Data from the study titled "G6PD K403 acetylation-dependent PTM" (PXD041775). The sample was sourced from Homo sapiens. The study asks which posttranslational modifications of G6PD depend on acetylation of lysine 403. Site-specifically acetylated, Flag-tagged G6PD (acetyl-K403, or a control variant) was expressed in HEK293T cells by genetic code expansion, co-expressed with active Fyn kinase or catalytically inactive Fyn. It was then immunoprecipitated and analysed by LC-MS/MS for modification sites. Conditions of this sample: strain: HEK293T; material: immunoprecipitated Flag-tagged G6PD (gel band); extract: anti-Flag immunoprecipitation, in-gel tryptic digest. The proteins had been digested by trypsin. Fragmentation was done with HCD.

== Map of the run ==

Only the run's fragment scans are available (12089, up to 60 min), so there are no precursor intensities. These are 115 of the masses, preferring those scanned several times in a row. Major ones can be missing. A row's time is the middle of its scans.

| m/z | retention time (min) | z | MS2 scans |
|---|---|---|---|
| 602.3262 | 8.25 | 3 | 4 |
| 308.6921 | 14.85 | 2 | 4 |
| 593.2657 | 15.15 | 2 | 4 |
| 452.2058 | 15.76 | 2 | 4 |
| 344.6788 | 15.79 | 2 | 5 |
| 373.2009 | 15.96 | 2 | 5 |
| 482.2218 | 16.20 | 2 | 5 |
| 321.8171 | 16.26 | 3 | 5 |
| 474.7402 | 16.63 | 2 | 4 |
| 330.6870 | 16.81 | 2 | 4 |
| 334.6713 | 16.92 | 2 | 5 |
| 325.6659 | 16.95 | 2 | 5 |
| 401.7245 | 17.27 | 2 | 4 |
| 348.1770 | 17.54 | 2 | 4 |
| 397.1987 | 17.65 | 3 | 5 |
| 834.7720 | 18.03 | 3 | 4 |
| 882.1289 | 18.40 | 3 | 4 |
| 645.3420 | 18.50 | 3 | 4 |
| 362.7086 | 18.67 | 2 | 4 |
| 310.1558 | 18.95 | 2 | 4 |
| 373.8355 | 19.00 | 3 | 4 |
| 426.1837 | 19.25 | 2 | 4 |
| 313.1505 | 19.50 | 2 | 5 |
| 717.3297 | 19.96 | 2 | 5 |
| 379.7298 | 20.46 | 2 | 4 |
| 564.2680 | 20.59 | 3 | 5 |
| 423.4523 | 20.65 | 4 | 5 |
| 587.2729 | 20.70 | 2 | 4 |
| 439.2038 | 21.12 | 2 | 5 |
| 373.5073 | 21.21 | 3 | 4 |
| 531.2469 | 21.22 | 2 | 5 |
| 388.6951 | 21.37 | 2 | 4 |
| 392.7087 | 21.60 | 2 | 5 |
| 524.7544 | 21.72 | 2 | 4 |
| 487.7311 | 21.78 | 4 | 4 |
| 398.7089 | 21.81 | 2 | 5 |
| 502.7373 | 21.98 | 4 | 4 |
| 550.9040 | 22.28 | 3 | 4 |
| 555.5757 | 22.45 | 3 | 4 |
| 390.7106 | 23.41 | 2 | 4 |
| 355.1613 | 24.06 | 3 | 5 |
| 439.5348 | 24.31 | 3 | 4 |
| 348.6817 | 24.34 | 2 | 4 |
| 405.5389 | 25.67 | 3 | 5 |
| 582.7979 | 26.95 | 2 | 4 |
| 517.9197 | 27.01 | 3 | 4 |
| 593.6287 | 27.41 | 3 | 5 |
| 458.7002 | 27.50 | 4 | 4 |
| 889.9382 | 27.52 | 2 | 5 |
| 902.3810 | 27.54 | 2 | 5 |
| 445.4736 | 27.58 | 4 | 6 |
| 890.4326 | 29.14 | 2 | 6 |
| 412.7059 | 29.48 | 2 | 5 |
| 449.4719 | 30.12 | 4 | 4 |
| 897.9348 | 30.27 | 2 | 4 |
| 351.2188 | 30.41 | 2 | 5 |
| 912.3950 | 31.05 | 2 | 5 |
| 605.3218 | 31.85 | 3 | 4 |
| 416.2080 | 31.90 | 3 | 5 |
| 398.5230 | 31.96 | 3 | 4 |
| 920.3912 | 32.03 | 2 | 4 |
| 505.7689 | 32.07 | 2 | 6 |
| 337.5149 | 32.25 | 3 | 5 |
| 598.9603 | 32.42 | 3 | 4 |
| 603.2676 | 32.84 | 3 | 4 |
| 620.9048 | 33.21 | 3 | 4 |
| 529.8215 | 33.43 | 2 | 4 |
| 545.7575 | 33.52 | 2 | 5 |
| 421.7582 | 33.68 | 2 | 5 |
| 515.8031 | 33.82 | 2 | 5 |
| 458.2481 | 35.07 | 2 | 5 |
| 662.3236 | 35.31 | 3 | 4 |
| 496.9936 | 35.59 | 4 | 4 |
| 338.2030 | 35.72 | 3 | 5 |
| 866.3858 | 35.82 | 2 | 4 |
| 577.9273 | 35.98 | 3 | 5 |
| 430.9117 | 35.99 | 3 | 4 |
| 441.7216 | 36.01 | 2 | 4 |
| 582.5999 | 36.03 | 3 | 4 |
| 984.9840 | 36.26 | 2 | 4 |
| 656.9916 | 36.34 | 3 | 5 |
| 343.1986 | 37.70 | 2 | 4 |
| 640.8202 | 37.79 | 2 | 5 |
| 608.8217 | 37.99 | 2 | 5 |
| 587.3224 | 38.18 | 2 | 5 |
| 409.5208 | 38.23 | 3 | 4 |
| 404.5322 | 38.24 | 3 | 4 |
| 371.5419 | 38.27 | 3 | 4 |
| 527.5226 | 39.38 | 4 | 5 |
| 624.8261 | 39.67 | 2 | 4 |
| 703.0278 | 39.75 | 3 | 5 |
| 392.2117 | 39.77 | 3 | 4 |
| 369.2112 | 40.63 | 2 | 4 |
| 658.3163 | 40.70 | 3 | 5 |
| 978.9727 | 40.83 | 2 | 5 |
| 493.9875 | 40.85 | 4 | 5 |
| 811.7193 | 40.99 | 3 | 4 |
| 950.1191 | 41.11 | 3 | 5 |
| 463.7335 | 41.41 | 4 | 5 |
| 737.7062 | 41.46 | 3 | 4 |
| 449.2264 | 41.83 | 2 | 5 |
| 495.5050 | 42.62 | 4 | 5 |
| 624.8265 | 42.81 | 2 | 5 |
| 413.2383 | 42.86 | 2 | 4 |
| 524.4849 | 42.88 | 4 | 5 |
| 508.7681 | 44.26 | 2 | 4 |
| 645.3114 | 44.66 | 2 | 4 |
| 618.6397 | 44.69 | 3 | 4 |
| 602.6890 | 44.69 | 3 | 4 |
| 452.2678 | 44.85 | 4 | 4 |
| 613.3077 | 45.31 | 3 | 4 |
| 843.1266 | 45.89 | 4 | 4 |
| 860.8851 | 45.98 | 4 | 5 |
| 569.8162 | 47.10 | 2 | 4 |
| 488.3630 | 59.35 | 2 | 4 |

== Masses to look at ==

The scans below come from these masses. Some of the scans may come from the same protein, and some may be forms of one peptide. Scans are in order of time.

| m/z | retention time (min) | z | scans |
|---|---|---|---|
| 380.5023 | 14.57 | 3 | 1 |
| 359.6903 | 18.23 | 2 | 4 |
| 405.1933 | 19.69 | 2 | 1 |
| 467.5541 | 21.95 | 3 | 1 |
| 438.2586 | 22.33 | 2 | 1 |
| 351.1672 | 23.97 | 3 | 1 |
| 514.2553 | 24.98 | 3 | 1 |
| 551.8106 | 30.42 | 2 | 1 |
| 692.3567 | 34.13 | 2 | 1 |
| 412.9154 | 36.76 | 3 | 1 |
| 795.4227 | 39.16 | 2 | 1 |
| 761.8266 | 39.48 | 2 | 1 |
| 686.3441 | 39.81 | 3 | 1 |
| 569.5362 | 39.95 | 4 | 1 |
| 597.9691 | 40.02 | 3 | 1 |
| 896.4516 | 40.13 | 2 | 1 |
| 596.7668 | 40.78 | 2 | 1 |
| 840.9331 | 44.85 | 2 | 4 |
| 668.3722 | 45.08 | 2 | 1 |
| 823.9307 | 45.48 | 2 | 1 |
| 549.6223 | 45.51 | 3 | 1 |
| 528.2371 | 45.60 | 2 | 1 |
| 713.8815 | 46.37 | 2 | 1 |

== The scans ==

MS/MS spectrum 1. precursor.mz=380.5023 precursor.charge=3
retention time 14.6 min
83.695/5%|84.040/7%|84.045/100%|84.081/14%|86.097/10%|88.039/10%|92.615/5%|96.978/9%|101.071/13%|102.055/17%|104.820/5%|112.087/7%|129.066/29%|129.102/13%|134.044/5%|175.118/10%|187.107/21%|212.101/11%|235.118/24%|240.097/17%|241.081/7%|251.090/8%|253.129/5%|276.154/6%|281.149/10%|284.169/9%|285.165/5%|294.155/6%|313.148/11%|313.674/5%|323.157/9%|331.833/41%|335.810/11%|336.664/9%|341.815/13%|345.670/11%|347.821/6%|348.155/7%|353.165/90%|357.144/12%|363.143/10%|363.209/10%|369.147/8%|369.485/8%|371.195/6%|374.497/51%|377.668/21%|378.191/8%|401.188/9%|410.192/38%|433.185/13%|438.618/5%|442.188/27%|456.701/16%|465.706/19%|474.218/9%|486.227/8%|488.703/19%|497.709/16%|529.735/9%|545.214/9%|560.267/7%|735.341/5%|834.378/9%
Peak assignments:
| m/z | ion |
|---|---|
| 175.118 | y1 |
| 313.148 | y4++ |
| 377.668 | y5++ |
| 442.188 | y6++ |
| 433.185 | y6-H2O++ |
| 497.709 | y7-NH3++ |
| 240.097 | b2-NH3 |
| 369.147 | b3-NH3 |
| 101.071 | a1 |
| 374.497 | prec-H2O+++ |
| 84.045 | imm E-H2O |
| 102.055 | imm E |
| 112.087 | imm R-NH3 |
Hits:
1. QQEEM[+31.9898]MRR - weak
2. QQEEMM[+31.9898]RR - very weak
The doubt is over which residue is modified.
Protein: Non-POU domain-containing octamer-binding protein (NONO, Q15233)

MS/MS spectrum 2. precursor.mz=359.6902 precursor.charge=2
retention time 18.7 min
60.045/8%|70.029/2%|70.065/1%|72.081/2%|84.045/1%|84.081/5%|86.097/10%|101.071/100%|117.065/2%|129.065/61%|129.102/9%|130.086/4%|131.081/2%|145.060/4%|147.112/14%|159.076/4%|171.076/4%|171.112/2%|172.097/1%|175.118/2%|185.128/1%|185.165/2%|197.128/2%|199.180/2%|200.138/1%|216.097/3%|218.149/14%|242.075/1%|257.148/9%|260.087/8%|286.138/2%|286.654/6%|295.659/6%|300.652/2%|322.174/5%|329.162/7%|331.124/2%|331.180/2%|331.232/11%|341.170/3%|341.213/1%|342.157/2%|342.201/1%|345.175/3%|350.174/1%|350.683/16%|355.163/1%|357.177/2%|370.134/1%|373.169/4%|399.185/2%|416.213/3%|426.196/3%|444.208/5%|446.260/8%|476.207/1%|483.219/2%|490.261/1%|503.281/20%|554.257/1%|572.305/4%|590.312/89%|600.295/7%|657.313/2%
Peak assignments:
| m/z | ion |
|---|---|
| 147.112 | y1 |
| 218.149 | y2 |
| 331.232 | y3 |
| 446.260 | y4 |
| 503.281 | y5 |
| 590.312 | y6 |
| 295.659 | y6++ |
| 331.180 | y7++ |
| 129.065 | b2 |
| 216.097 | b3 |
| 129.102 | y1-H2O |
| 130.086 | y1-NH3 |
| 200.138 | y2-H2O |
| 572.305 | y6-H2O |
| 286.654 | y6-H2O++ |
| 322.174 | y7-H2O++ |
| 370.134 | b5-H2O |
| 483.219 | b6-H2O |
| 554.257 | b7-H2O |
| 101.071 | a2 |
| 350.683 | prec-H2O++ |
| 117.065 | internal SG-CO |
| 131.081 | internal AS-CO |
| 145.060 | internal SG |
| 159.076 | internal AS |
| 185.128 | internal LA |
| 242.075 | internal SGD-H2O |
| 260.087 | internal SGD |
| 286.138 | internal GDL |
| 331.124 | internal ASGD |
| 357.177 | internal GDLA |
| 373.169 | internal SGDL |
| 60.045 | imm S |
| 84.081 | imm K-NH3 |
| 86.097 | imm L/I |
Hits:
1. GASGDLAK - very strong
Protein: Glucose-6-phosphate 1-dehydrogenase (G6PD, P11413)

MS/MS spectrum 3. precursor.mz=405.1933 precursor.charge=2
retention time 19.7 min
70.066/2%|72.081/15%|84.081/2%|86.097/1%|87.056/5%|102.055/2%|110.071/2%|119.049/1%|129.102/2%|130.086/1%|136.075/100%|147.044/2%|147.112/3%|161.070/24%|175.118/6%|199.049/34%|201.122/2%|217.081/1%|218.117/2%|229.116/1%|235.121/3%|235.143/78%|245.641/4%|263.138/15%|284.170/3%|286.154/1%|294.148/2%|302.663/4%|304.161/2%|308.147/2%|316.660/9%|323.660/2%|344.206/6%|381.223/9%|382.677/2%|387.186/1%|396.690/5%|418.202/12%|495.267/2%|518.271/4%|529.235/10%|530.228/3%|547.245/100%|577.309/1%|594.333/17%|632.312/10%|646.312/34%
Peak assignments:
| m/z | ion |
|---|---|
| 175.118 | y1 |
| 304.161 | y2 |
| 547.245 | y5 |
| 646.312 | y6 |
| 323.660 | y6++ |
| 263.138 | b2 |
| 529.235 | y5-H2O |
| 235.143 | a2 |
| 72.081 | imm V |
| 102.055 | imm E |
| 136.075 | imm Y |
Hits:
1. YVADGER - moderate
Protein: EPM2A-interacting protein 1 (EPM2AIP1, Q7L775), if the peptide is right

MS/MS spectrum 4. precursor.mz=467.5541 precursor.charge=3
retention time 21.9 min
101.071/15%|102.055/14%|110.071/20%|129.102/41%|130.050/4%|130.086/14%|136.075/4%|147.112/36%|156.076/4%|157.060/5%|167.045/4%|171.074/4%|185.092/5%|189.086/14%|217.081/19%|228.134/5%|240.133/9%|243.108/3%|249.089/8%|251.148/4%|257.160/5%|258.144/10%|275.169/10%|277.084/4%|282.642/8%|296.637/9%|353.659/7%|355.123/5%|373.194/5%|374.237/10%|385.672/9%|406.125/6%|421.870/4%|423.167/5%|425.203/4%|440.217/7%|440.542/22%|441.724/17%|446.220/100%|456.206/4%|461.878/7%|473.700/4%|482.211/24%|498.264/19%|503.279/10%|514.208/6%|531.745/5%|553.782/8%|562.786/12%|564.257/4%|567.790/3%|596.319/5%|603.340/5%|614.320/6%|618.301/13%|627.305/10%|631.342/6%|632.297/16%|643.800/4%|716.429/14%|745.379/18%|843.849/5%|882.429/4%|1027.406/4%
Peak assignments:
| m/z | ion |
|---|---|
| 147.112 | y1 |
| 275.169 | y2 |
| 374.237 | y3 |
| 503.279 | y4 |
| 631.342 | y5 |
| 745.379 | y6 |
| 373.194 | y6++ |
| 882.429 | y7 |
| 441.724 | y7++ |
| 498.264 | y8++ |
| 562.786 | y9++ |
| 627.305 | y10++ |
| 277.084 | b2 |
| 406.125 | b3 |
| 1027.406 | b8 |
| 514.208 | b8++ |
| 129.102 | y1-H2O |
| 130.086 | y1-NH3 |
| 257.160 | y2-H2O |
| 258.144 | y2-NH3 |
| 553.782 | y9-H2O++ |
| 618.301 | y10-H2O++ |
| 249.089 | a2 |
| 446.220 | prec-CH4SO+++ |
| 461.878 | prec-NH3+++ |
| 101.071 | imm Q |
| 102.055 | imm E |
| 110.071 | imm H |
Hits:
1. M[+15.9949]EELHNQEVQK - very strong
Protein: Non-POU domain-containing octamer-binding protein (NONO, Q15233)

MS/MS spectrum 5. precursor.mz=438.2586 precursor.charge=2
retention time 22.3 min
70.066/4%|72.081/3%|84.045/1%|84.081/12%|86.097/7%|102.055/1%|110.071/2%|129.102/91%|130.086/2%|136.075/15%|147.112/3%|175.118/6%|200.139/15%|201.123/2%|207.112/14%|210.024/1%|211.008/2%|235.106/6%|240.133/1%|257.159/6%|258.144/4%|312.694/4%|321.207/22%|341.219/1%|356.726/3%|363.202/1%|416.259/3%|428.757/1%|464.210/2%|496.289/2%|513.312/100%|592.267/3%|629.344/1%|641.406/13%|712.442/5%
Peak assignments:
| m/z | ion |
|---|---|
| 175.118 | y1 |
| 416.259 | y4 |
| 513.312 | y5 |
| 257.159 | y5++ |
| 641.406 | y6 |
| 321.207 | y6++ |
| 712.442 | y7 |
| 356.726 | y7++ |
| 235.106 | b2 |
| 363.202 | b3 |
| 496.289 | y5-NH3 |
| 312.694 | y6-NH3++ |
| 207.112 | a2 |
| 200.139 | internal AK |
| 240.133 | internal PAA |
| 70.066 | imm P |
| 72.081 | imm V |
| 84.081 | imm K-NH3 |
| 136.075 | imm Y |
Hits:
1. YAKPAAVR - very strong
Protein: Kappa-casein (CSN3, P02668, Bos taurus), a common contaminant

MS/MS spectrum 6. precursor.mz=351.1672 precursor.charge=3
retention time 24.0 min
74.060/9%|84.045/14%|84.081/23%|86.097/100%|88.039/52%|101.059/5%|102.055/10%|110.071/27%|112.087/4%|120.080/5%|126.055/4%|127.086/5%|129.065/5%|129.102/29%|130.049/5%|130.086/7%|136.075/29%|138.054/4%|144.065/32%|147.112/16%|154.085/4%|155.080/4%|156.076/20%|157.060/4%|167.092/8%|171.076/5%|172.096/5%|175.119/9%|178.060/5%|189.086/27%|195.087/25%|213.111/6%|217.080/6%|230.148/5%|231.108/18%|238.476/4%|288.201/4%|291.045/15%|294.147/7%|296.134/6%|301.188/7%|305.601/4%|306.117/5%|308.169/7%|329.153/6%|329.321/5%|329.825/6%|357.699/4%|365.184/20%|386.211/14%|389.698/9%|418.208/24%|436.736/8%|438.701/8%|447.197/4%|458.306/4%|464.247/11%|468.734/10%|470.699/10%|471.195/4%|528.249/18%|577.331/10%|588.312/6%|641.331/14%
Peak assignments:
| m/z | ion |
|---|---|
| 147.112 | y1 |
| 74.060 | y1++ |
| 294.147 | y2 |
| 365.184 | y3 |
| 528.249 | y4 |
| 641.331 | y5 |
| 389.698 | y6++ |
| 418.208 | y7++ |
| 468.734 | y8++ |
| 217.080 | b2 |
| 129.102 | y1-H2O |
| 130.086 | y1-NH3 |
| 230.148 | y2-CH4SO |
| 301.188 | y3-CH4SO |
| 464.247 | y4-CH4SO |
| 577.331 | y5-CH4SO |
| 357.699 | y6-CH4SO++ |
| 386.211 | y7-CH4SO++ |
| 436.736 | y8-CH4SO++ |
| 88.039 | a1 |
| 189.086 | a2 |
| 167.092 | internal GH-CO |
| 195.087 | internal GH |
| 296.134 | internal TGH |
| 308.169 | internal GHI |
| 84.081 | imm K-NH3 |
| 86.097 | imm L/I |
| 110.071 | imm H |
| 136.075 | imm Y |
Hits:
1. DTGHIYAM[+15.9949]K - very strong
Protein: Serine/threonine-protein kinase 38-like (STK38L, Q9Y2H1)

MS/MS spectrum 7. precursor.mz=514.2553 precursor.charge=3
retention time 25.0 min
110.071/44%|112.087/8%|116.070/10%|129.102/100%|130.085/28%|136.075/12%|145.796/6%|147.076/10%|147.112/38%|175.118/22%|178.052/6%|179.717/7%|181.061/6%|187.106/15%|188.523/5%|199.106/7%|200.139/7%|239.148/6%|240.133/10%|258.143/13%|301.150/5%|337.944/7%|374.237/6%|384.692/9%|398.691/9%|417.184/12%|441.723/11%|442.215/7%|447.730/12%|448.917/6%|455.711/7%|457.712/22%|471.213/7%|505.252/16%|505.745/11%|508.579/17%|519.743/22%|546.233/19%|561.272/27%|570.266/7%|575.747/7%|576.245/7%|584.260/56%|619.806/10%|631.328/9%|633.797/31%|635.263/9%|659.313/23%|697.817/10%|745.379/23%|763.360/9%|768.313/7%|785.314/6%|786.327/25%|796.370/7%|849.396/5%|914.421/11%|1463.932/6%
Compared with scan 4, the neutral mass is about 140.10 Da heavier. The peaks in common include that scan's y1, y3, y5, y6 and y7++. Moved by the same mass, divided by the ion's charge: that scan's b2 to 417.184 (b3 here), b3 to 546.233 (b4 here), b8++ to 584.260 (b9++ here).
Peak assignments:
| m/z | ion |
|---|---|
| 147.112 | y1 |
| 374.237 | y3 |
| 631.328 | y5 |
| 745.379 | y6 |
| 441.723 | y7++ |
| 417.184 | b3 |
| 546.233 | b4 |
| 659.313 | b5 |
| 796.370 | b6 |
| 398.691 | b6++ |
| 455.711 | b7++ |
| 519.743 | b8++ |
| 584.260 | b9++ |
| 633.797 | b10++ |
| 697.817 | b11++ |
| 129.102 | y1-H2O |
| 130.085 | y1-NH3 |
| 258.143 | y2-NH3 |
| 575.747 | b9-NH3++ |
| 508.579 | prec-NH3+++ |
| 110.071 | imm H |
| 112.087 | imm R-NH3 |
| 576.245 | b9-NH3++ M+1 |
Hits:
1. RMEELHNQEVQK - very strong
Protein: Non-POU domain-containing octamer-binding protein (NONO, Q15233)

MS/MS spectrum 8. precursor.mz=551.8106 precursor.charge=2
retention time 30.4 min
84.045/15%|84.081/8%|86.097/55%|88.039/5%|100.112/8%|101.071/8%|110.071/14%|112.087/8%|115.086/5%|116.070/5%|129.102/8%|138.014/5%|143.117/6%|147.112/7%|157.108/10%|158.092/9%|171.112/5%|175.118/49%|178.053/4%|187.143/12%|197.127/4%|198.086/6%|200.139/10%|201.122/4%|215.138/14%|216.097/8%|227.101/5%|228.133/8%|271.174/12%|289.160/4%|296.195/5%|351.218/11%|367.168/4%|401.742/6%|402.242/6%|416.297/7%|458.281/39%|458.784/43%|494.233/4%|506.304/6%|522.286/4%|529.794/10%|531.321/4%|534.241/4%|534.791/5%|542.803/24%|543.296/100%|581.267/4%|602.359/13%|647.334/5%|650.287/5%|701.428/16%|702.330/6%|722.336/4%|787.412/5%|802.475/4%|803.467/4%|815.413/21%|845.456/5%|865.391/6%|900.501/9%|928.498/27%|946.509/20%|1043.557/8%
Peak assignments:
| m/z | ion |
|---|---|
| 175.118 | y1 |
| 845.456 | y7 |
| 946.509 | y8 |
| 702.330 | b6 |
| 815.413 | b7 |
| 928.498 | b8 |
| 157.108 | y1-H2O |
| 158.092 | y1-NH3 |
| 271.174 | y2-NH3 |
| 900.501 | a8 |
| 542.803 | prec-H2O++ |
| 543.296 | prec-NH3++ |
| 143.117 | internal GI-CO |
| 171.112 | internal GI |
| 200.139 | internal QV-CO |
| 228.133 | internal QV |
| 84.045 | imm Q-NH3 |
| 86.097 | imm L/I |
| 101.071 | imm Q |
| 112.087 | imm R-NH3 |
Hits:
1. RTQVC[+57.0215]GILR - very strong
Protein: Glucose-6-phosphate 1-dehydrogenase (G6PD, P11413)

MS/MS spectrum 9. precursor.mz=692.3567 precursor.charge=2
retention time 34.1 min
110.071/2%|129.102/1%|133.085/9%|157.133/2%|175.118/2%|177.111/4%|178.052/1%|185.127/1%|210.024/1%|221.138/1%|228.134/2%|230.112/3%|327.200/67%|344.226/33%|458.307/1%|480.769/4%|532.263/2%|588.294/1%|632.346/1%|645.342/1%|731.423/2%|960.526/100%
Peak assignments: no ion series assigned
Hits: not identified

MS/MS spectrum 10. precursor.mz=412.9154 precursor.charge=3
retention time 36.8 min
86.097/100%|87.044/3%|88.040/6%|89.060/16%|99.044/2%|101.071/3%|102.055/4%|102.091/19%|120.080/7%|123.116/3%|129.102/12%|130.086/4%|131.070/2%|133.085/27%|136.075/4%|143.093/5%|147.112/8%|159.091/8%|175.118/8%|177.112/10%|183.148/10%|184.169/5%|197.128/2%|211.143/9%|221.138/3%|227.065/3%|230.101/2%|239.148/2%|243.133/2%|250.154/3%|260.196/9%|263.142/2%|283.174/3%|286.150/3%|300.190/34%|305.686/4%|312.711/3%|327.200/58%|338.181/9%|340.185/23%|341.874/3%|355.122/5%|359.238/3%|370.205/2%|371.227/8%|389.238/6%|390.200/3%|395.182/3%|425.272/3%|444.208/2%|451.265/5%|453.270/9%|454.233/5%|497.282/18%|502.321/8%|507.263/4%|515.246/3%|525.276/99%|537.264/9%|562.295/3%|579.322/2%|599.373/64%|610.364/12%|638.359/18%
Peak assignments:
| m/z | ion |
|---|---|
| 147.112 | y1 |
| 260.196 | y2 |
| 389.238 | y3 |
| 502.321 | y4 |
| 599.373 | y5 |
| 300.190 | y5++ |
| 286.150 | b2 |
| 525.276 | b5 |
| 263.142 | b5++ |
| 638.359 | b6 |
| 129.102 | y1-H2O |
| 130.086 | y1-NH3 |
| 371.227 | y3-H2O |
| 507.263 | b5-H2O |
| 102.055 | a1 |
| 497.282 | a5 |
| 610.364 | a6 |
| 183.148 | internal IP-CO |
| 211.143 | internal IP |
| 243.133 | internal IE |
| 340.185 | internal PIE |
| 453.270 | internal IPIE |
| 86.097 | imm L/I |
Hits:
1. ERPAAIPIEIK - very strong
Protein: Serine/threonine-protein kinase 38-like (STK38L, Q9Y2H1)

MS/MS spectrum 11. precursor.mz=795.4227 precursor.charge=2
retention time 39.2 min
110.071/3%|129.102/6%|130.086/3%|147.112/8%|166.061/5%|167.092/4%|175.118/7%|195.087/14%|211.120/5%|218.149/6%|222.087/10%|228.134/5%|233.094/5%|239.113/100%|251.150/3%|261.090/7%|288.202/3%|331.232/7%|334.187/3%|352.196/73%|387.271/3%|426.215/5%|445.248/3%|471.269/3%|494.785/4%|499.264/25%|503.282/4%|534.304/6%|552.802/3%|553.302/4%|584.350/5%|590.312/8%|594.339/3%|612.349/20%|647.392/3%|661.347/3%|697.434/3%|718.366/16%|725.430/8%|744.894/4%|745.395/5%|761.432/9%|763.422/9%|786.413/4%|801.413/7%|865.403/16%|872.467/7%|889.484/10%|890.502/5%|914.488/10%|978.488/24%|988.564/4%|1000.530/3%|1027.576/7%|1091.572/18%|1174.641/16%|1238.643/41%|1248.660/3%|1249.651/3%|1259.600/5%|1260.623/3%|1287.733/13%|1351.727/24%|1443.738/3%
Compared with scan 2, the neutral mass is about 871.46 Da heavier. Shared peaks include scan 2's y1, y2, y3, y5 and y6. Moved by the same mass: scan 2's b2 to 1000.530 (b9 here).
Peak assignments:
| m/z | ion |
|---|---|
| 147.112 | y1 |
| 218.149 | y2 |
| 331.232 | y3 |
| 503.282 | y5 |
| 590.312 | y6 |
| 661.347 | y7 |
| 718.366 | y8 |
| 865.403 | y9 |
| 978.488 | y10 |
| 1091.572 | y11 |
| 1238.643 | y12 |
| 1351.727 | y13 |
| 744.894 | y14++ |
| 239.113 | b2 |
| 352.196 | b3 |
| 499.264 | b4 |
| 612.349 | b5 |
| 725.430 | b6 |
| 872.467 | b7 |
| 1000.530 | b9 |
| 1259.600 | b12 |
| 129.102 | y1-H2O |
| 130.086 | y1-NH3 |
| 914.488 | y10-CH4SO |
| 1027.576 | y11-CH4SO |
| 1174.641 | y12-CH4SO |
| 1287.733 | y13-CH4SO |
| 334.187 | b3-H2O |
| 594.339 | b5-H2O |
| 211.120 | a2 |
| 471.269 | a4 |
| 584.350 | a5 |
| 697.434 | a6 |
| 763.422 | prec-CH4SO++ |
| 786.413 | prec-H2O++ |
| 251.150 | internal HI |
| 110.071 | imm H |
| 745.395 | y14++ M+1 |
Hits:
1. THIFIIM[+15.9949]GASGDLAK - very strong
Protein: Glucose-6-phosphate 1-dehydrogenase (G6PD, P11413)

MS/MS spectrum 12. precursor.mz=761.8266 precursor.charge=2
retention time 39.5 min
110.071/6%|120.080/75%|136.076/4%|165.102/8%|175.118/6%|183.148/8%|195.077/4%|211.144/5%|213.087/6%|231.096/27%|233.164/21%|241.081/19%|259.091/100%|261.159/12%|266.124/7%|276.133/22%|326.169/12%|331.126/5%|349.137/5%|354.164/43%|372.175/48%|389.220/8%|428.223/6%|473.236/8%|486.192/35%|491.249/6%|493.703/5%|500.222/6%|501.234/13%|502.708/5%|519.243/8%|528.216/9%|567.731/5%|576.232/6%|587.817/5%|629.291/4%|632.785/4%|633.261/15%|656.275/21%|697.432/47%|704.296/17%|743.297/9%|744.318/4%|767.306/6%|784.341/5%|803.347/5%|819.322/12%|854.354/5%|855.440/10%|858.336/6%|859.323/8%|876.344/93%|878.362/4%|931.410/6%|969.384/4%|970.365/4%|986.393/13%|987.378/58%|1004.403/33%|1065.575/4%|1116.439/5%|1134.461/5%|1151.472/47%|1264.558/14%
Peak assignments:
| m/z | ion |
|---|---|
| 349.137 | y3 |
| 486.192 | y4 |
| 633.261 | y5 |
| 704.296 | y6 |
| 819.322 | y7 |
| 876.344 | y8 |
| 1004.403 | y9 |
| 502.708 | y9++ |
| 1151.472 | y10 |
| 1264.558 | y11 |
| 632.785 | y11++ |
| 259.091 | b2 |
| 372.175 | b3 |
| 519.243 | b4 |
| 331.126 | y3-H2O |
| 858.336 | y8-H2O |
| 859.323 | y8-NH3 |
| 986.393 | y9-H2O |
| 987.378 | y9-NH3 |
| 493.703 | y9-H2O++ |
| 567.731 | y10-NH3++ |
| 241.081 | b2-H2O |
| 354.164 | b3-H2O |
| 501.234 | b4-H2O |
| 629.291 | b5-H2O |
| 231.096 | a2 |
| 491.249 | a4 |
| 233.164 | internal LF-CO |
| 261.159 | internal LF |
| 266.124 | internal HQ |
| 276.133 | internal FQ |
| 389.220 | internal LFQ |
| 500.222 | internal FHQS |
| 110.071 | imm H |
| 120.080 | imm F |
Hits:
1. EELFQGDAFHQSD - very strong
Protein: Glucose-6-phosphate 1-dehydrogenase (G6PD, P11413)

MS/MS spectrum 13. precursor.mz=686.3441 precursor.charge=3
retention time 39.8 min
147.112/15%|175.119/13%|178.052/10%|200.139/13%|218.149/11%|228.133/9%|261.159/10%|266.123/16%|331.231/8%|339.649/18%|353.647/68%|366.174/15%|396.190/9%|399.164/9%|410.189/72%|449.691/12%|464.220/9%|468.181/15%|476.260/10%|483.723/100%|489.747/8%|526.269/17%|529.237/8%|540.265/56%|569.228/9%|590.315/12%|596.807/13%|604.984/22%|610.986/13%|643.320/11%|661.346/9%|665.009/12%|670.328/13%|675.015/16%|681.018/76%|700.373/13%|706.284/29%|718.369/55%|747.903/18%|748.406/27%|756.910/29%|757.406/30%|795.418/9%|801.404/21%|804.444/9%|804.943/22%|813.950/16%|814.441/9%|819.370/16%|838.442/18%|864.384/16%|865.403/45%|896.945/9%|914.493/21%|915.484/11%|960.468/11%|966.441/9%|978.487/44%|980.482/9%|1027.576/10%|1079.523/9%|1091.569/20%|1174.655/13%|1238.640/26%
Compared with scan 11, the neutral mass is about 467.18 Da heavier. Recurring here: that scan's y3, y6, y7, y8, y9, y10, y11 and y12. Moved by the same mass: that scan's b2 to 706.284 (b6 here), b3 to 819.370 (b7 here), b4 to 966.441 (b8 here), b5 to 1079.523 (b9 here).
Peak assignments:
| m/z | ion |
|---|---|
| 147.112 | y1 |
| 218.149 | y2 |
| 331.231 | y3 |
| 590.315 | y6 |
| 661.346 | y7 |
| 718.369 | y8 |
| 865.403 | y9 |
| 978.487 | y10 |
| 489.747 | y10++ |
| 1091.569 | y11 |
| 1238.640 | y12 |
| 795.418 | y15++ |
| 960.468 | y18++ |
| 266.123 | b2 |
| 468.181 | b4 |
| 569.228 | b5 |
| 706.284 | b6 |
| 353.647 | b6++ |
| 819.370 | b7 |
| 410.189 | b7++ |
| 966.441 | b8 |
| 483.723 | b8++ |
| 1079.523 | b9 |
| 540.265 | b9++ |
| 596.807 | b10++ |
| 670.328 | b11++ |
| 200.139 | y2-H2O |
| 801.404 | y9-CH4SO |
| 914.493 | y10-CH4SO |
| 1027.576 | y11-CH4SO |
| 665.009 | prec-CH4SO+++ |
| 261.159 | internal IF |
Hits:
1. HQSDTHIFIIM[+15.9949]GASGDLAK - very strong
Protein: Glucose-6-phosphate 1-dehydrogenase (G6PD, P11413)

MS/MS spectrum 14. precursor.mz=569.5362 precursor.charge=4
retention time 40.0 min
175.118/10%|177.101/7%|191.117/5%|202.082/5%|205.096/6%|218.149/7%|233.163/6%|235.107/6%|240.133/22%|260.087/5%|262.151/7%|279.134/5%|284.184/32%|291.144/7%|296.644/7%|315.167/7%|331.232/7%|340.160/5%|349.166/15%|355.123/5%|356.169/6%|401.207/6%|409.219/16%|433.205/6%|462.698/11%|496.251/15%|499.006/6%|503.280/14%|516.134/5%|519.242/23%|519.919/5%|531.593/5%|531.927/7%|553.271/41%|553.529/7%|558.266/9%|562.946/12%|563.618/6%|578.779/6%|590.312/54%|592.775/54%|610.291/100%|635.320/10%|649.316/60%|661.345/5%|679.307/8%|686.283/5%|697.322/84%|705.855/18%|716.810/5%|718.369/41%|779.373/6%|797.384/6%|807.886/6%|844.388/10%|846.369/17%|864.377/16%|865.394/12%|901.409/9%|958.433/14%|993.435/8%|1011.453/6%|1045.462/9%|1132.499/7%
Relative to scan 13, this peptide measures about 218.11 Da heavier. The peaks in common include scan 13's y2, y3, y6, y7 and y8. Shifted by that mass, divided by the ion's charge: that scan's b4 to 686.283 (b6 here), b6++ to 462.698 (b8++ here), b7++ to 519.242 (b9++ here), b8++ to 592.775 (b10++ here), b9++ to 649.316 (b11++ here).
Peak assignments:
| m/z | ion |
|---|---|
| 218.149 | y2 |
| 331.232 | y3 |
| 503.280 | y5 |
| 590.312 | y6 |
| 661.345 | y7 |
| 718.369 | y8 |
| 433.205 | y9++ |
| 356.169 | b3 |
| 686.283 | b6 |
| 462.698 | b8++ |
| 519.242 | b9++ |
| 592.775 | b10++ |
| 649.316 | b11++ |
| 705.855 | b12++ |
| 779.373 | b13++ |
| 519.919 | b13+++ |
| 807.886 | b14++ |
| 401.207 | y9-CH4SO++ |
| 191.117 | a2 |
| 553.529 | prec-CH4SO++++ |
| 260.087 | internal SGD |
Hits:
1. AFHQSDTHIFIIM[+15.9949]GASGDLAK - very strong
Protein: Glucose-6-phosphate 1-dehydrogenase (G6PD, P11413)

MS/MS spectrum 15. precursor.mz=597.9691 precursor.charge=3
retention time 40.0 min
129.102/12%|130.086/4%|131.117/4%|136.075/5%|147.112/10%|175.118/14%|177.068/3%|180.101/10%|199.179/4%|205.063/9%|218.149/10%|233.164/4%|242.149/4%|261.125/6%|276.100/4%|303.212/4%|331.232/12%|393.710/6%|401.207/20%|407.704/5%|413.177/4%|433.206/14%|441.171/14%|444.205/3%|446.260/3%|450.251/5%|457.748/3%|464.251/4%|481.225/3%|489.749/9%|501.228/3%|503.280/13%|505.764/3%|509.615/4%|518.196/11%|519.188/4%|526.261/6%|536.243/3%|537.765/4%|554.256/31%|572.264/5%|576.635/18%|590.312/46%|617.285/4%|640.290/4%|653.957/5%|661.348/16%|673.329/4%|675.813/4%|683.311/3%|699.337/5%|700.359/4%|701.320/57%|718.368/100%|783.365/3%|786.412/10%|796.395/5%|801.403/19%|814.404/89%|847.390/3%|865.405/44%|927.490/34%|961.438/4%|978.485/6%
Against scan 11, the neutral mass is about 202.05 Da heavier. The peaks in common include scan 11's y2, y3, y5, y6, y7, y8, y9 and y10. Shifted by that mass: that scan's b2 to 441.171 (b4 here), b3 to 554.256 (b5 here), b4 to 701.320 (b6 here), b5 to 814.404 (b7 here), b6 to 927.490 (b8 here).
Peak assignments:
| m/z | ion |
|---|---|
| 147.112 | y1 |
| 218.149 | y2 |
| 331.232 | y3 |
| 446.260 | y4 |
| 503.280 | y5 |
| 590.312 | y6 |
| 661.348 | y7 |
| 718.368 | y8 |
| 865.405 | y9 |
| 433.206 | y9++ |
| 978.485 | y10 |
| 489.749 | y10++ |
| 441.171 | b4 |
| 554.256 | b5 |
| 701.320 | b6 |
| 814.404 | b7 |
| 407.704 | b7++ |
| 927.490 | b8 |
| 464.251 | b8++ |
| 537.765 | b9++ |
| 129.102 | y1-H2O |
| 130.086 | y1-NH3 |
| 700.359 | y8-H2O |
| 801.403 | y9-CH4SO |
| 847.390 | y9-H2O |
| 401.207 | y9-CH4SO++ |
| 457.748 | y10-CH4SO++ |
| 786.412 | y15-H2O++ |
| 536.243 | b5-H2O |
| 683.311 | b6-H2O |
| 796.395 | b7-H2O |
| 413.177 | a4 |
| 526.261 | a5 |
| 673.329 | a6 |
| 576.635 | prec-CH4SO+++ |
| 177.068 | internal M[+15.9949]G-CO |
| 205.063 | internal M[+15.9949]G |
| 261.125 | internal IM[+15.9949] |
| 276.100 | internal M[+15.9949]GA |
Hits:
1. SDTHIFIIM[+15.9949]GASGDLAK - very strong
Protein: Glucose-6-phosphate 1-dehydrogenase (G6PD, P11413)

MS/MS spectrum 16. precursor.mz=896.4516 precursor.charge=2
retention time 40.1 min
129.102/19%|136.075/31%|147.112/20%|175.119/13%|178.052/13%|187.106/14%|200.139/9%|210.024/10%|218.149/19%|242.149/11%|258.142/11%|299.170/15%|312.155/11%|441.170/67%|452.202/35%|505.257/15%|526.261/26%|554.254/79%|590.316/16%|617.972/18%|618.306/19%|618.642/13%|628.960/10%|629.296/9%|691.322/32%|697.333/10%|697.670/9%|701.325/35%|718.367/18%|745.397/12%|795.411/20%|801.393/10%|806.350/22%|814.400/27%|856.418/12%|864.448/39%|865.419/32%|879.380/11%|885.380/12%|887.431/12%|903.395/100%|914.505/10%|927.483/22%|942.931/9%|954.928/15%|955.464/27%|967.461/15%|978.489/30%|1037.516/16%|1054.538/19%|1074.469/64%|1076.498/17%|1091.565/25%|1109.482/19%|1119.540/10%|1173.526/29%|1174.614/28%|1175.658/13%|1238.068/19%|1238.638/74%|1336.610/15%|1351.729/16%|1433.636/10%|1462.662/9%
Same neutral mass as scan 15, at another charge and at about the same time. Shared peaks include scan 15's b7, b8, y1, y2, y6, y8, y9 and y10.
Peak assignments:
| m/z | ion |
|---|---|
| 147.112 | y1 |
| 218.149 | y2 |
| 590.316 | y6 |
| 718.367 | y8 |
| 865.419 | y9 |
| 978.489 | y10 |
| 1091.565 | y11 |
| 1238.638 | y12 |
| 1351.729 | y13 |
| 795.411 | y15++ |
| 441.170 | b4 |
| 554.254 | b5 |
| 701.325 | b6 |
| 814.400 | b7 |
| 927.483 | b8 |
| 129.102 | y1-H2O |
| 200.139 | y2-H2O |
| 526.261 | a5 |
| 864.448 | prec-CH4SO++ |
| 887.431 | prec-H2O++ |
Hits:
1. SDTHIFIIM[+15.9949]GASGDLAK - very strong
Protein: Glucose-6-phosphate 1-dehydrogenase (G6PD, P11413)

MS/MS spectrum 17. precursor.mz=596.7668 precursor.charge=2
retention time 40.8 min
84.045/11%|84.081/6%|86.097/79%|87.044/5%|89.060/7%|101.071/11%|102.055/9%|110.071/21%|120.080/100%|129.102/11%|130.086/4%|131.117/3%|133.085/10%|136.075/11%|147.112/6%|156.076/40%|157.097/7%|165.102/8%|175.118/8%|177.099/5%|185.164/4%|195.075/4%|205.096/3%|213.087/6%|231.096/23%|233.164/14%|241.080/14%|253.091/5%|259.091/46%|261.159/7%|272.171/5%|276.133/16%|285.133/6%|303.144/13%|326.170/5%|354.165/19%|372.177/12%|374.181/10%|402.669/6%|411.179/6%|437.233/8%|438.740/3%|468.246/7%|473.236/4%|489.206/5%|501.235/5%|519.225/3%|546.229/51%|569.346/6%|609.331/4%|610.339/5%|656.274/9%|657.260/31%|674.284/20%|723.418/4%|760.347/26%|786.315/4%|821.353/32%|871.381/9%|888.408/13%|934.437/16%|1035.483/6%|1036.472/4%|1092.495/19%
Relative to scan 12, this peptide measures about 330.12 Da lighter. Recurring here: that scan's b2 and b3. Moved by the same mass: scan 12's y4 to 156.076 (y1 here), y5 to 303.144 (y2 here), y6 to 374.181 (y3 here), y7 to 489.206 (y4 here), y8 to 546.229 (y5 here).
Peak assignments:
| m/z | ion |
|---|---|
| 156.076 | y1 |
| 303.144 | y2 |
| 374.181 | y3 |
| 489.206 | y4 |
| 546.229 | y5 |
| 674.284 | y6 |
| 821.353 | y7 |
| 411.179 | y7++ |
| 934.437 | y8 |
| 259.091 | b2 |
| 372.177 | b3 |
| 285.133 | y2-H2O |
| 656.274 | y6-H2O |
| 657.260 | y6-NH3 |
| 402.669 | y7-NH3++ |
| 241.080 | b2-H2O |
| 354.165 | b3-H2O |
| 501.235 | b4-H2O |
| 102.055 | a1 |
| 231.096 | a2 |
| 233.164 | internal LF-CO |
| 261.159 | internal LF |
| 276.133 | internal FQ |
| 84.045 | imm E-H2O |
| 86.097 | imm L/I |
| 101.071 | imm Q |
| 110.071 | imm H |
| 120.080 | imm F |
Hits:
1. EELFQGDAFH - very strong
Protein: Glucose-6-phosphate 1-dehydrogenase (G6PD, P11413)

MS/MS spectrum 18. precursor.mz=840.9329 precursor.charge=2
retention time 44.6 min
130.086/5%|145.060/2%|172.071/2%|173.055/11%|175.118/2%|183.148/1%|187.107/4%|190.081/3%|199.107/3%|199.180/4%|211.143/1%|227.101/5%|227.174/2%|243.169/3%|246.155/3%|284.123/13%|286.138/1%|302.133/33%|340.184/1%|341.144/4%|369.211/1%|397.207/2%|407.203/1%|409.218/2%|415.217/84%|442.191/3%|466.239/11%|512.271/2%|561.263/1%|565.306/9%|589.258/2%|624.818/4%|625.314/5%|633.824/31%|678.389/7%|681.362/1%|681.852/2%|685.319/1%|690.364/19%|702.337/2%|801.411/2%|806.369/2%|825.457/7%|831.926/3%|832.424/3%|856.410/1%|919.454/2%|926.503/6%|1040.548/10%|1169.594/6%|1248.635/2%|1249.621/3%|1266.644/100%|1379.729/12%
Peak assignments: no ion series assigned
Hits: no peptide assigned

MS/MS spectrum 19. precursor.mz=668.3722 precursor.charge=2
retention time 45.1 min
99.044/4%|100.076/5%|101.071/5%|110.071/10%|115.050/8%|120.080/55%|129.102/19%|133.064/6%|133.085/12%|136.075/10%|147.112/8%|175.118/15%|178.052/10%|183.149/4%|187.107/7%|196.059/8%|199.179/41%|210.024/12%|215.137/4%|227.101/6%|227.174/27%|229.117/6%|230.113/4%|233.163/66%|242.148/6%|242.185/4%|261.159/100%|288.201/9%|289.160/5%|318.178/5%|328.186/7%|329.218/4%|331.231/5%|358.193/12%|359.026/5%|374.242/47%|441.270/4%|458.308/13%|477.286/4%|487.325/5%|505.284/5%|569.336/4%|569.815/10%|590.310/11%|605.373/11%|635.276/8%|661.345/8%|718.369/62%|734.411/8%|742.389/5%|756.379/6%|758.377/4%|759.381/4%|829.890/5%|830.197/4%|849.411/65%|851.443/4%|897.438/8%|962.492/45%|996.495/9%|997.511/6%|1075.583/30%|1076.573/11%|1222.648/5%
Against scan 2, the neutral mass is about 617.36 Da heavier. Shared peaks include scan 2's y1, y3 and y6.
Peak assignments:
| m/z | ion |
|---|---|
| 147.112 | y1 |
| 331.231 | y3 |
| 590.310 | y6 |
| 661.345 | y7 |
| 718.369 | y8 |
| 849.411 | y9 |
| 962.492 | y10 |
| 1075.583 | y11 |
| 1222.648 | y12 |
| 261.159 | b2 |
| 374.242 | b3 |
| 487.325 | b4 |
| 129.102 | y1-H2O |
| 233.163 | a2 |
| 199.179 | internal II-CO |
| 227.174 | internal II |
| 229.117 | internal DL |
| 505.284 | internal FIIM |
| 120.080 | imm F |
Hits:
1. IFIIMGASGDLAK - very strong
Protein: Glucose-6-phosphate 1-dehydrogenase (G6PD, P11413)

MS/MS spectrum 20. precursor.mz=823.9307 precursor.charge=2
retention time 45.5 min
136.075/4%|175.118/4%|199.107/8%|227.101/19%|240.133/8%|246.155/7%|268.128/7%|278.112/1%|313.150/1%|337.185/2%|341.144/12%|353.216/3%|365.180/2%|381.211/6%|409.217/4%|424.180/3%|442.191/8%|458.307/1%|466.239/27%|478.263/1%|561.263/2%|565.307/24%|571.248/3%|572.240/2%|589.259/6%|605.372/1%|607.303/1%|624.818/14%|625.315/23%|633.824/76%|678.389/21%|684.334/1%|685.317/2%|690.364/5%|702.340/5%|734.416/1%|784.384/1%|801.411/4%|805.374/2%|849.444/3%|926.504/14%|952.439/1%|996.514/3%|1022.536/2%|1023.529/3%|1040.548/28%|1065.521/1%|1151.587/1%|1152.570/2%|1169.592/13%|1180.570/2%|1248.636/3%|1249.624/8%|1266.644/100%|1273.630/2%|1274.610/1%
Peak assignments:
| m/z | ion |
|---|---|
| 175.118 | y1 |
| 246.155 | y2 |
| 409.217 | y3 |
| 466.239 | y4 |
| 565.307 | y5 |
| 678.389 | y6 |
| 926.504 | y8 |
| 1040.548 | y9 |
| 1169.592 | y10 |
| 1266.644 | y11 |
| 633.824 | y11++ |
| 690.364 | y12++ |
| 268.128 | b3 |
| 381.211 | b4 |
| 478.263 | b5 |
| 607.303 | b6 |
| 1022.536 | y9-H2O |
| 1023.529 | y9-NH3 |
| 1151.587 | y10-H2O |
| 1152.570 | y10-NH3 |
| 1248.636 | y11-H2O |
| 1249.624 | y11-NH3 |
| 624.818 | y11-H2O++ |
| 625.315 | y11-NH3++ |
| 805.374 | b8-NH3 |
| 952.439 | b9-NH3 |
| 1065.521 | b10-NH3 |
| 240.133 | a3 |
| 353.216 | a4 |
| 199.107 | internal PE-CO |
| 227.101 | internal PE |
| 341.144 | internal PEN |
| 442.191 | internal PENT |
| 589.259 | internal PENTF |
| 702.340 | internal PENTFI |
| 136.075 | imm Y |
Hits:
1. D[-18.0106]GLLPENTFIVGYAR - strong
Protein: Glucose-6-phosphate 1-dehydrogenase (G6PD, P11413)

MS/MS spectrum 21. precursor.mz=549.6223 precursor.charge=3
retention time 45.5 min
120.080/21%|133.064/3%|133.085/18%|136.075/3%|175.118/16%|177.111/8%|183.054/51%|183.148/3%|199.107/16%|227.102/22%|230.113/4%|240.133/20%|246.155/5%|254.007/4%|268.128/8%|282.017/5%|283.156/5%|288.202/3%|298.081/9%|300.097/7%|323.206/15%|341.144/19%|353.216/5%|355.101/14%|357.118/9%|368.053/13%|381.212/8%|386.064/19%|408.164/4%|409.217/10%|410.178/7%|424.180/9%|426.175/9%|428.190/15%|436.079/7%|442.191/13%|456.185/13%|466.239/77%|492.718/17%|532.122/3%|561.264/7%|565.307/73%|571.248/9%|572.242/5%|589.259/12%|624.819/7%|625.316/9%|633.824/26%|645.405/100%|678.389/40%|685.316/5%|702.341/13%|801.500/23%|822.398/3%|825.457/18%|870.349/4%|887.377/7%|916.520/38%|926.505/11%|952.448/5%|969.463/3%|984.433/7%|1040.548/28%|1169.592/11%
Same neutral mass as scan 20, at another charge and at about the same time. Recurring here: scan 20's y3, y4, y5, y6, y8, y9, y10 and y11++.
Peak assignments:
| m/z | ion |
|---|---|
| 175.118 | y1 |
| 246.155 | y2 |
| 409.217 | y3 |
| 466.239 | y4 |
| 565.307 | y5 |
| 283.156 | y5++ |
| 678.389 | y6 |
| 825.457 | y7 |
| 926.505 | y8 |
| 1040.548 | y9 |
| 1169.592 | y10 |
| 633.824 | y11++ |
| 268.128 | b3 |
| 381.212 | b4 |
| 822.398 | b8 |
| 969.463 | b9 |
| 624.819 | y11-H2O++ |
| 625.316 | y11-NH3++ |
| 240.133 | a3 |
| 353.216 | a4 |
| 199.107 | internal PE-CO |
| 227.102 | internal PE |
| 341.144 | internal PEN |
| 442.191 | internal PENT |
| 589.259 | internal PENTF |
| 702.341 | internal PENTFI |
| 120.080 | imm F |
| 136.075 | imm Y |
Hits:
1. D[-18.0106]GLLPENTFIVGYAR - strong
Protein: Glucose-6-phosphate 1-dehydrogenase (G6PD, P11413)

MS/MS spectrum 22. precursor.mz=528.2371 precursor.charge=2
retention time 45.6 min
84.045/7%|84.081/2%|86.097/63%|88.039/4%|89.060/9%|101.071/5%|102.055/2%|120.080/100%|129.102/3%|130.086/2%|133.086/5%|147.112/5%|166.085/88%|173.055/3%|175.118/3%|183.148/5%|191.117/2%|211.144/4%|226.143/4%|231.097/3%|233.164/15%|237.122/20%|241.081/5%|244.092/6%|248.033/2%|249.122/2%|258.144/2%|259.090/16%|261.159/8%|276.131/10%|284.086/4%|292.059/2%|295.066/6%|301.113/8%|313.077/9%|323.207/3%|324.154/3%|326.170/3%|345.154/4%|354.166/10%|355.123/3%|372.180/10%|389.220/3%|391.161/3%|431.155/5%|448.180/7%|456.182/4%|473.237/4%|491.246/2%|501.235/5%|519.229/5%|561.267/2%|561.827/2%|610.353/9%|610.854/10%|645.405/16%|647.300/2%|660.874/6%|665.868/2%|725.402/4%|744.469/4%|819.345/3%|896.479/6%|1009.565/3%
Relative to scan 17, the neutral mass is about 137.06 Da lighter. The peaks in common include that scan's b2. Moved by the same mass: that scan's y2 to 166.085 (y1 here), y3 to 237.122 (y2 here).
Peak assignments:
| m/z | ion |
|---|---|
| 166.085 | y1 |
| 237.122 | y2 |
| 259.090 | b2 |
| 647.300 | b5 |
| 819.345 | b7 |
| 391.161 | y4-H2O |
| 241.081 | b2-H2O |
| 354.166 | b3-H2O |
| 501.235 | b4-H2O |
| 102.055 | a1 |
| 231.097 | a2 |
| 519.229 | prec-H2O++ |
| 173.055 | internal GD |
| 233.164 | internal LF-CO |
| 244.092 | internal GDA |
| 261.159 | internal LF |
| 276.131 | internal FQ |
| 301.113 | internal QGD |
| 448.180 | internal FQGD |
| 84.045 | imm E-H2O |
| 86.097 | imm L/I |
| 88.039 | imm D |
| 101.071 | imm Q |
| 120.080 | imm F |
Hits:
1. EELFQGDAF - very strong
Protein: Glucose-6-phosphate 1-dehydrogenase (G6PD, P11413)

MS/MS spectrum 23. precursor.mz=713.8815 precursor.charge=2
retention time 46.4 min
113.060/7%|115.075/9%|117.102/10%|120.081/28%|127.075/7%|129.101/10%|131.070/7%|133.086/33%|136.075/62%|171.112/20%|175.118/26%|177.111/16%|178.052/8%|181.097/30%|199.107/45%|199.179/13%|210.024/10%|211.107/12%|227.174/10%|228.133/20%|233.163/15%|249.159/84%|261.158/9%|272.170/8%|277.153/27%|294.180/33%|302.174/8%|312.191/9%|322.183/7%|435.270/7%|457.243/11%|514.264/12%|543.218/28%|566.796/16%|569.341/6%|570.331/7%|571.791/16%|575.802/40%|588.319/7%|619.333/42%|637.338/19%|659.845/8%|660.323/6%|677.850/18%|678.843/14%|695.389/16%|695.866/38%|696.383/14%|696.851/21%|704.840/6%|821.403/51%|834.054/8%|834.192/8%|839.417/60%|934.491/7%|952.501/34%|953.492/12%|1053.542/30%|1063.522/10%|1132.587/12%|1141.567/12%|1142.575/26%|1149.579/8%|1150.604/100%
Peak assignments:
| m/z | ion |
|---|---|
| 175.118 | y1 |
| 322.183 | y2 |
| 435.270 | y3 |
| 839.417 | y5 |
| 952.501 | y6 |
| 1053.542 | y7 |
| 1150.604 | y8 |
| 575.802 | y8++ |
| 277.153 | b2 |
| 1132.587 | y8-H2O |
| 566.796 | y8-H2O++ |
| 457.243 | b4-H2O |
| 570.331 | b5-H2O |
| 249.159 | a2 |
| 171.112 | internal PT-CO |
| 181.097 | internal PT-H2O |
| 199.107 | internal PT |
| 233.163 | internal LF-CO |
| 261.158 | internal LF |
| 294.180 | internal PTI-H2O |
| 312.191 | internal PTI |
| 120.081 | imm F |
| 136.075 | imm Y |
Hits:
1. IYPTIW[+31.9898]WLFR - weak
2. IYPTIWW[+31.9898]LFR - weak
The doubt is over which residue is modified.
Protein: Glucose-6-phosphate 1-dehydrogenase (G6PD, P11413)

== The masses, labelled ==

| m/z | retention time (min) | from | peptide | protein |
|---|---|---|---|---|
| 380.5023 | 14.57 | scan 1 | QQEEM[+31.9898]MRR (site uncertain) | NONO |
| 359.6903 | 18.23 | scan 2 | GASGDLAK | G6PD |
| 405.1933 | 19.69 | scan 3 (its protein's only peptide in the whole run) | YVADGER (uncertain) | EPM2AIP1, if the peptide is right (rests on one peptide) |
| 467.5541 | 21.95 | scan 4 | M[+15.9949]EELHNQEVQK | NONO |
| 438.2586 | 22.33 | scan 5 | YAKPAAVR | CSN3 of Bos taurus, a contaminant |
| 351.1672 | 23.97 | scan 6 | DTGHIYAM[+15.9949]K | STK38L |
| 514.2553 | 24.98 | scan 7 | RMEELHNQEVQK | NONO |
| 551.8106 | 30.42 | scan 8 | RTQVC[+57.0215]GILR | G6PD |
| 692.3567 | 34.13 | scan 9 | unknown | - |
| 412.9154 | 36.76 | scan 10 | ERPAAIPIEIK | STK38L |
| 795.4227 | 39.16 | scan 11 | THIFIIM[+15.9949]GASGDLAK | G6PD |
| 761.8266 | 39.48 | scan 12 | EELFQGDAFHQSD | G6PD |
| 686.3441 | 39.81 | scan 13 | HQSDTHIFIIM[+15.9949]GASGDLAK | G6PD |
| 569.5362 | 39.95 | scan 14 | AFHQSDTHIFIIM[+15.9949]GASGDLAK | G6PD |
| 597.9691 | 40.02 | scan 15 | SDTHIFIIM[+15.9949]GASGDLAK | G6PD |
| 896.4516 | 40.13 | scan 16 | SDTHIFIIM[+15.9949]GASGDLAK | G6PD |
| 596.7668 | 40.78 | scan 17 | EELFQGDAFH | G6PD |
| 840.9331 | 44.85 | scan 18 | unknown | - |
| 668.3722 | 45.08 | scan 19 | IFIIMGASGDLAK | G6PD |
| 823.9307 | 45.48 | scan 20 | D[-18.0106]GLLPENTFIVGYAR | G6PD |
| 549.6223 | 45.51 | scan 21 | D[-18.0106]GLLPENTFIVGYAR | G6PD |
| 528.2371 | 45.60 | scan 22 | EELFQGDAF | G6PD |
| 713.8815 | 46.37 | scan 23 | IYPTIW[+31.9898]WLFR (site uncertain) | G6PD |

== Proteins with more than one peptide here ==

- Scans 1, 4 and 7: 3 peptides of Non-POU domain-containing octamer-binding protein (NONO, Q15233). These scans cover residues 325-336 and 358-365 of its 471 residues.
- Scans 2, 8, 11, 12, 13, 14, 15, 16, 17, 19, 20, 21, 22 and 23: 12 peptides of Glucose-6-phosphate 1-dehydrogenase (G6PD, P11413). These scans cover residues 9-45 and 48-72 of its 515 residues.
- Scans 6 and 10: 2 peptides of Serine/threonine-protein kinase 38-like (STK38L, Q9Y2H1). These scans cover residues 111-119 and 393-403 of its 464 residues.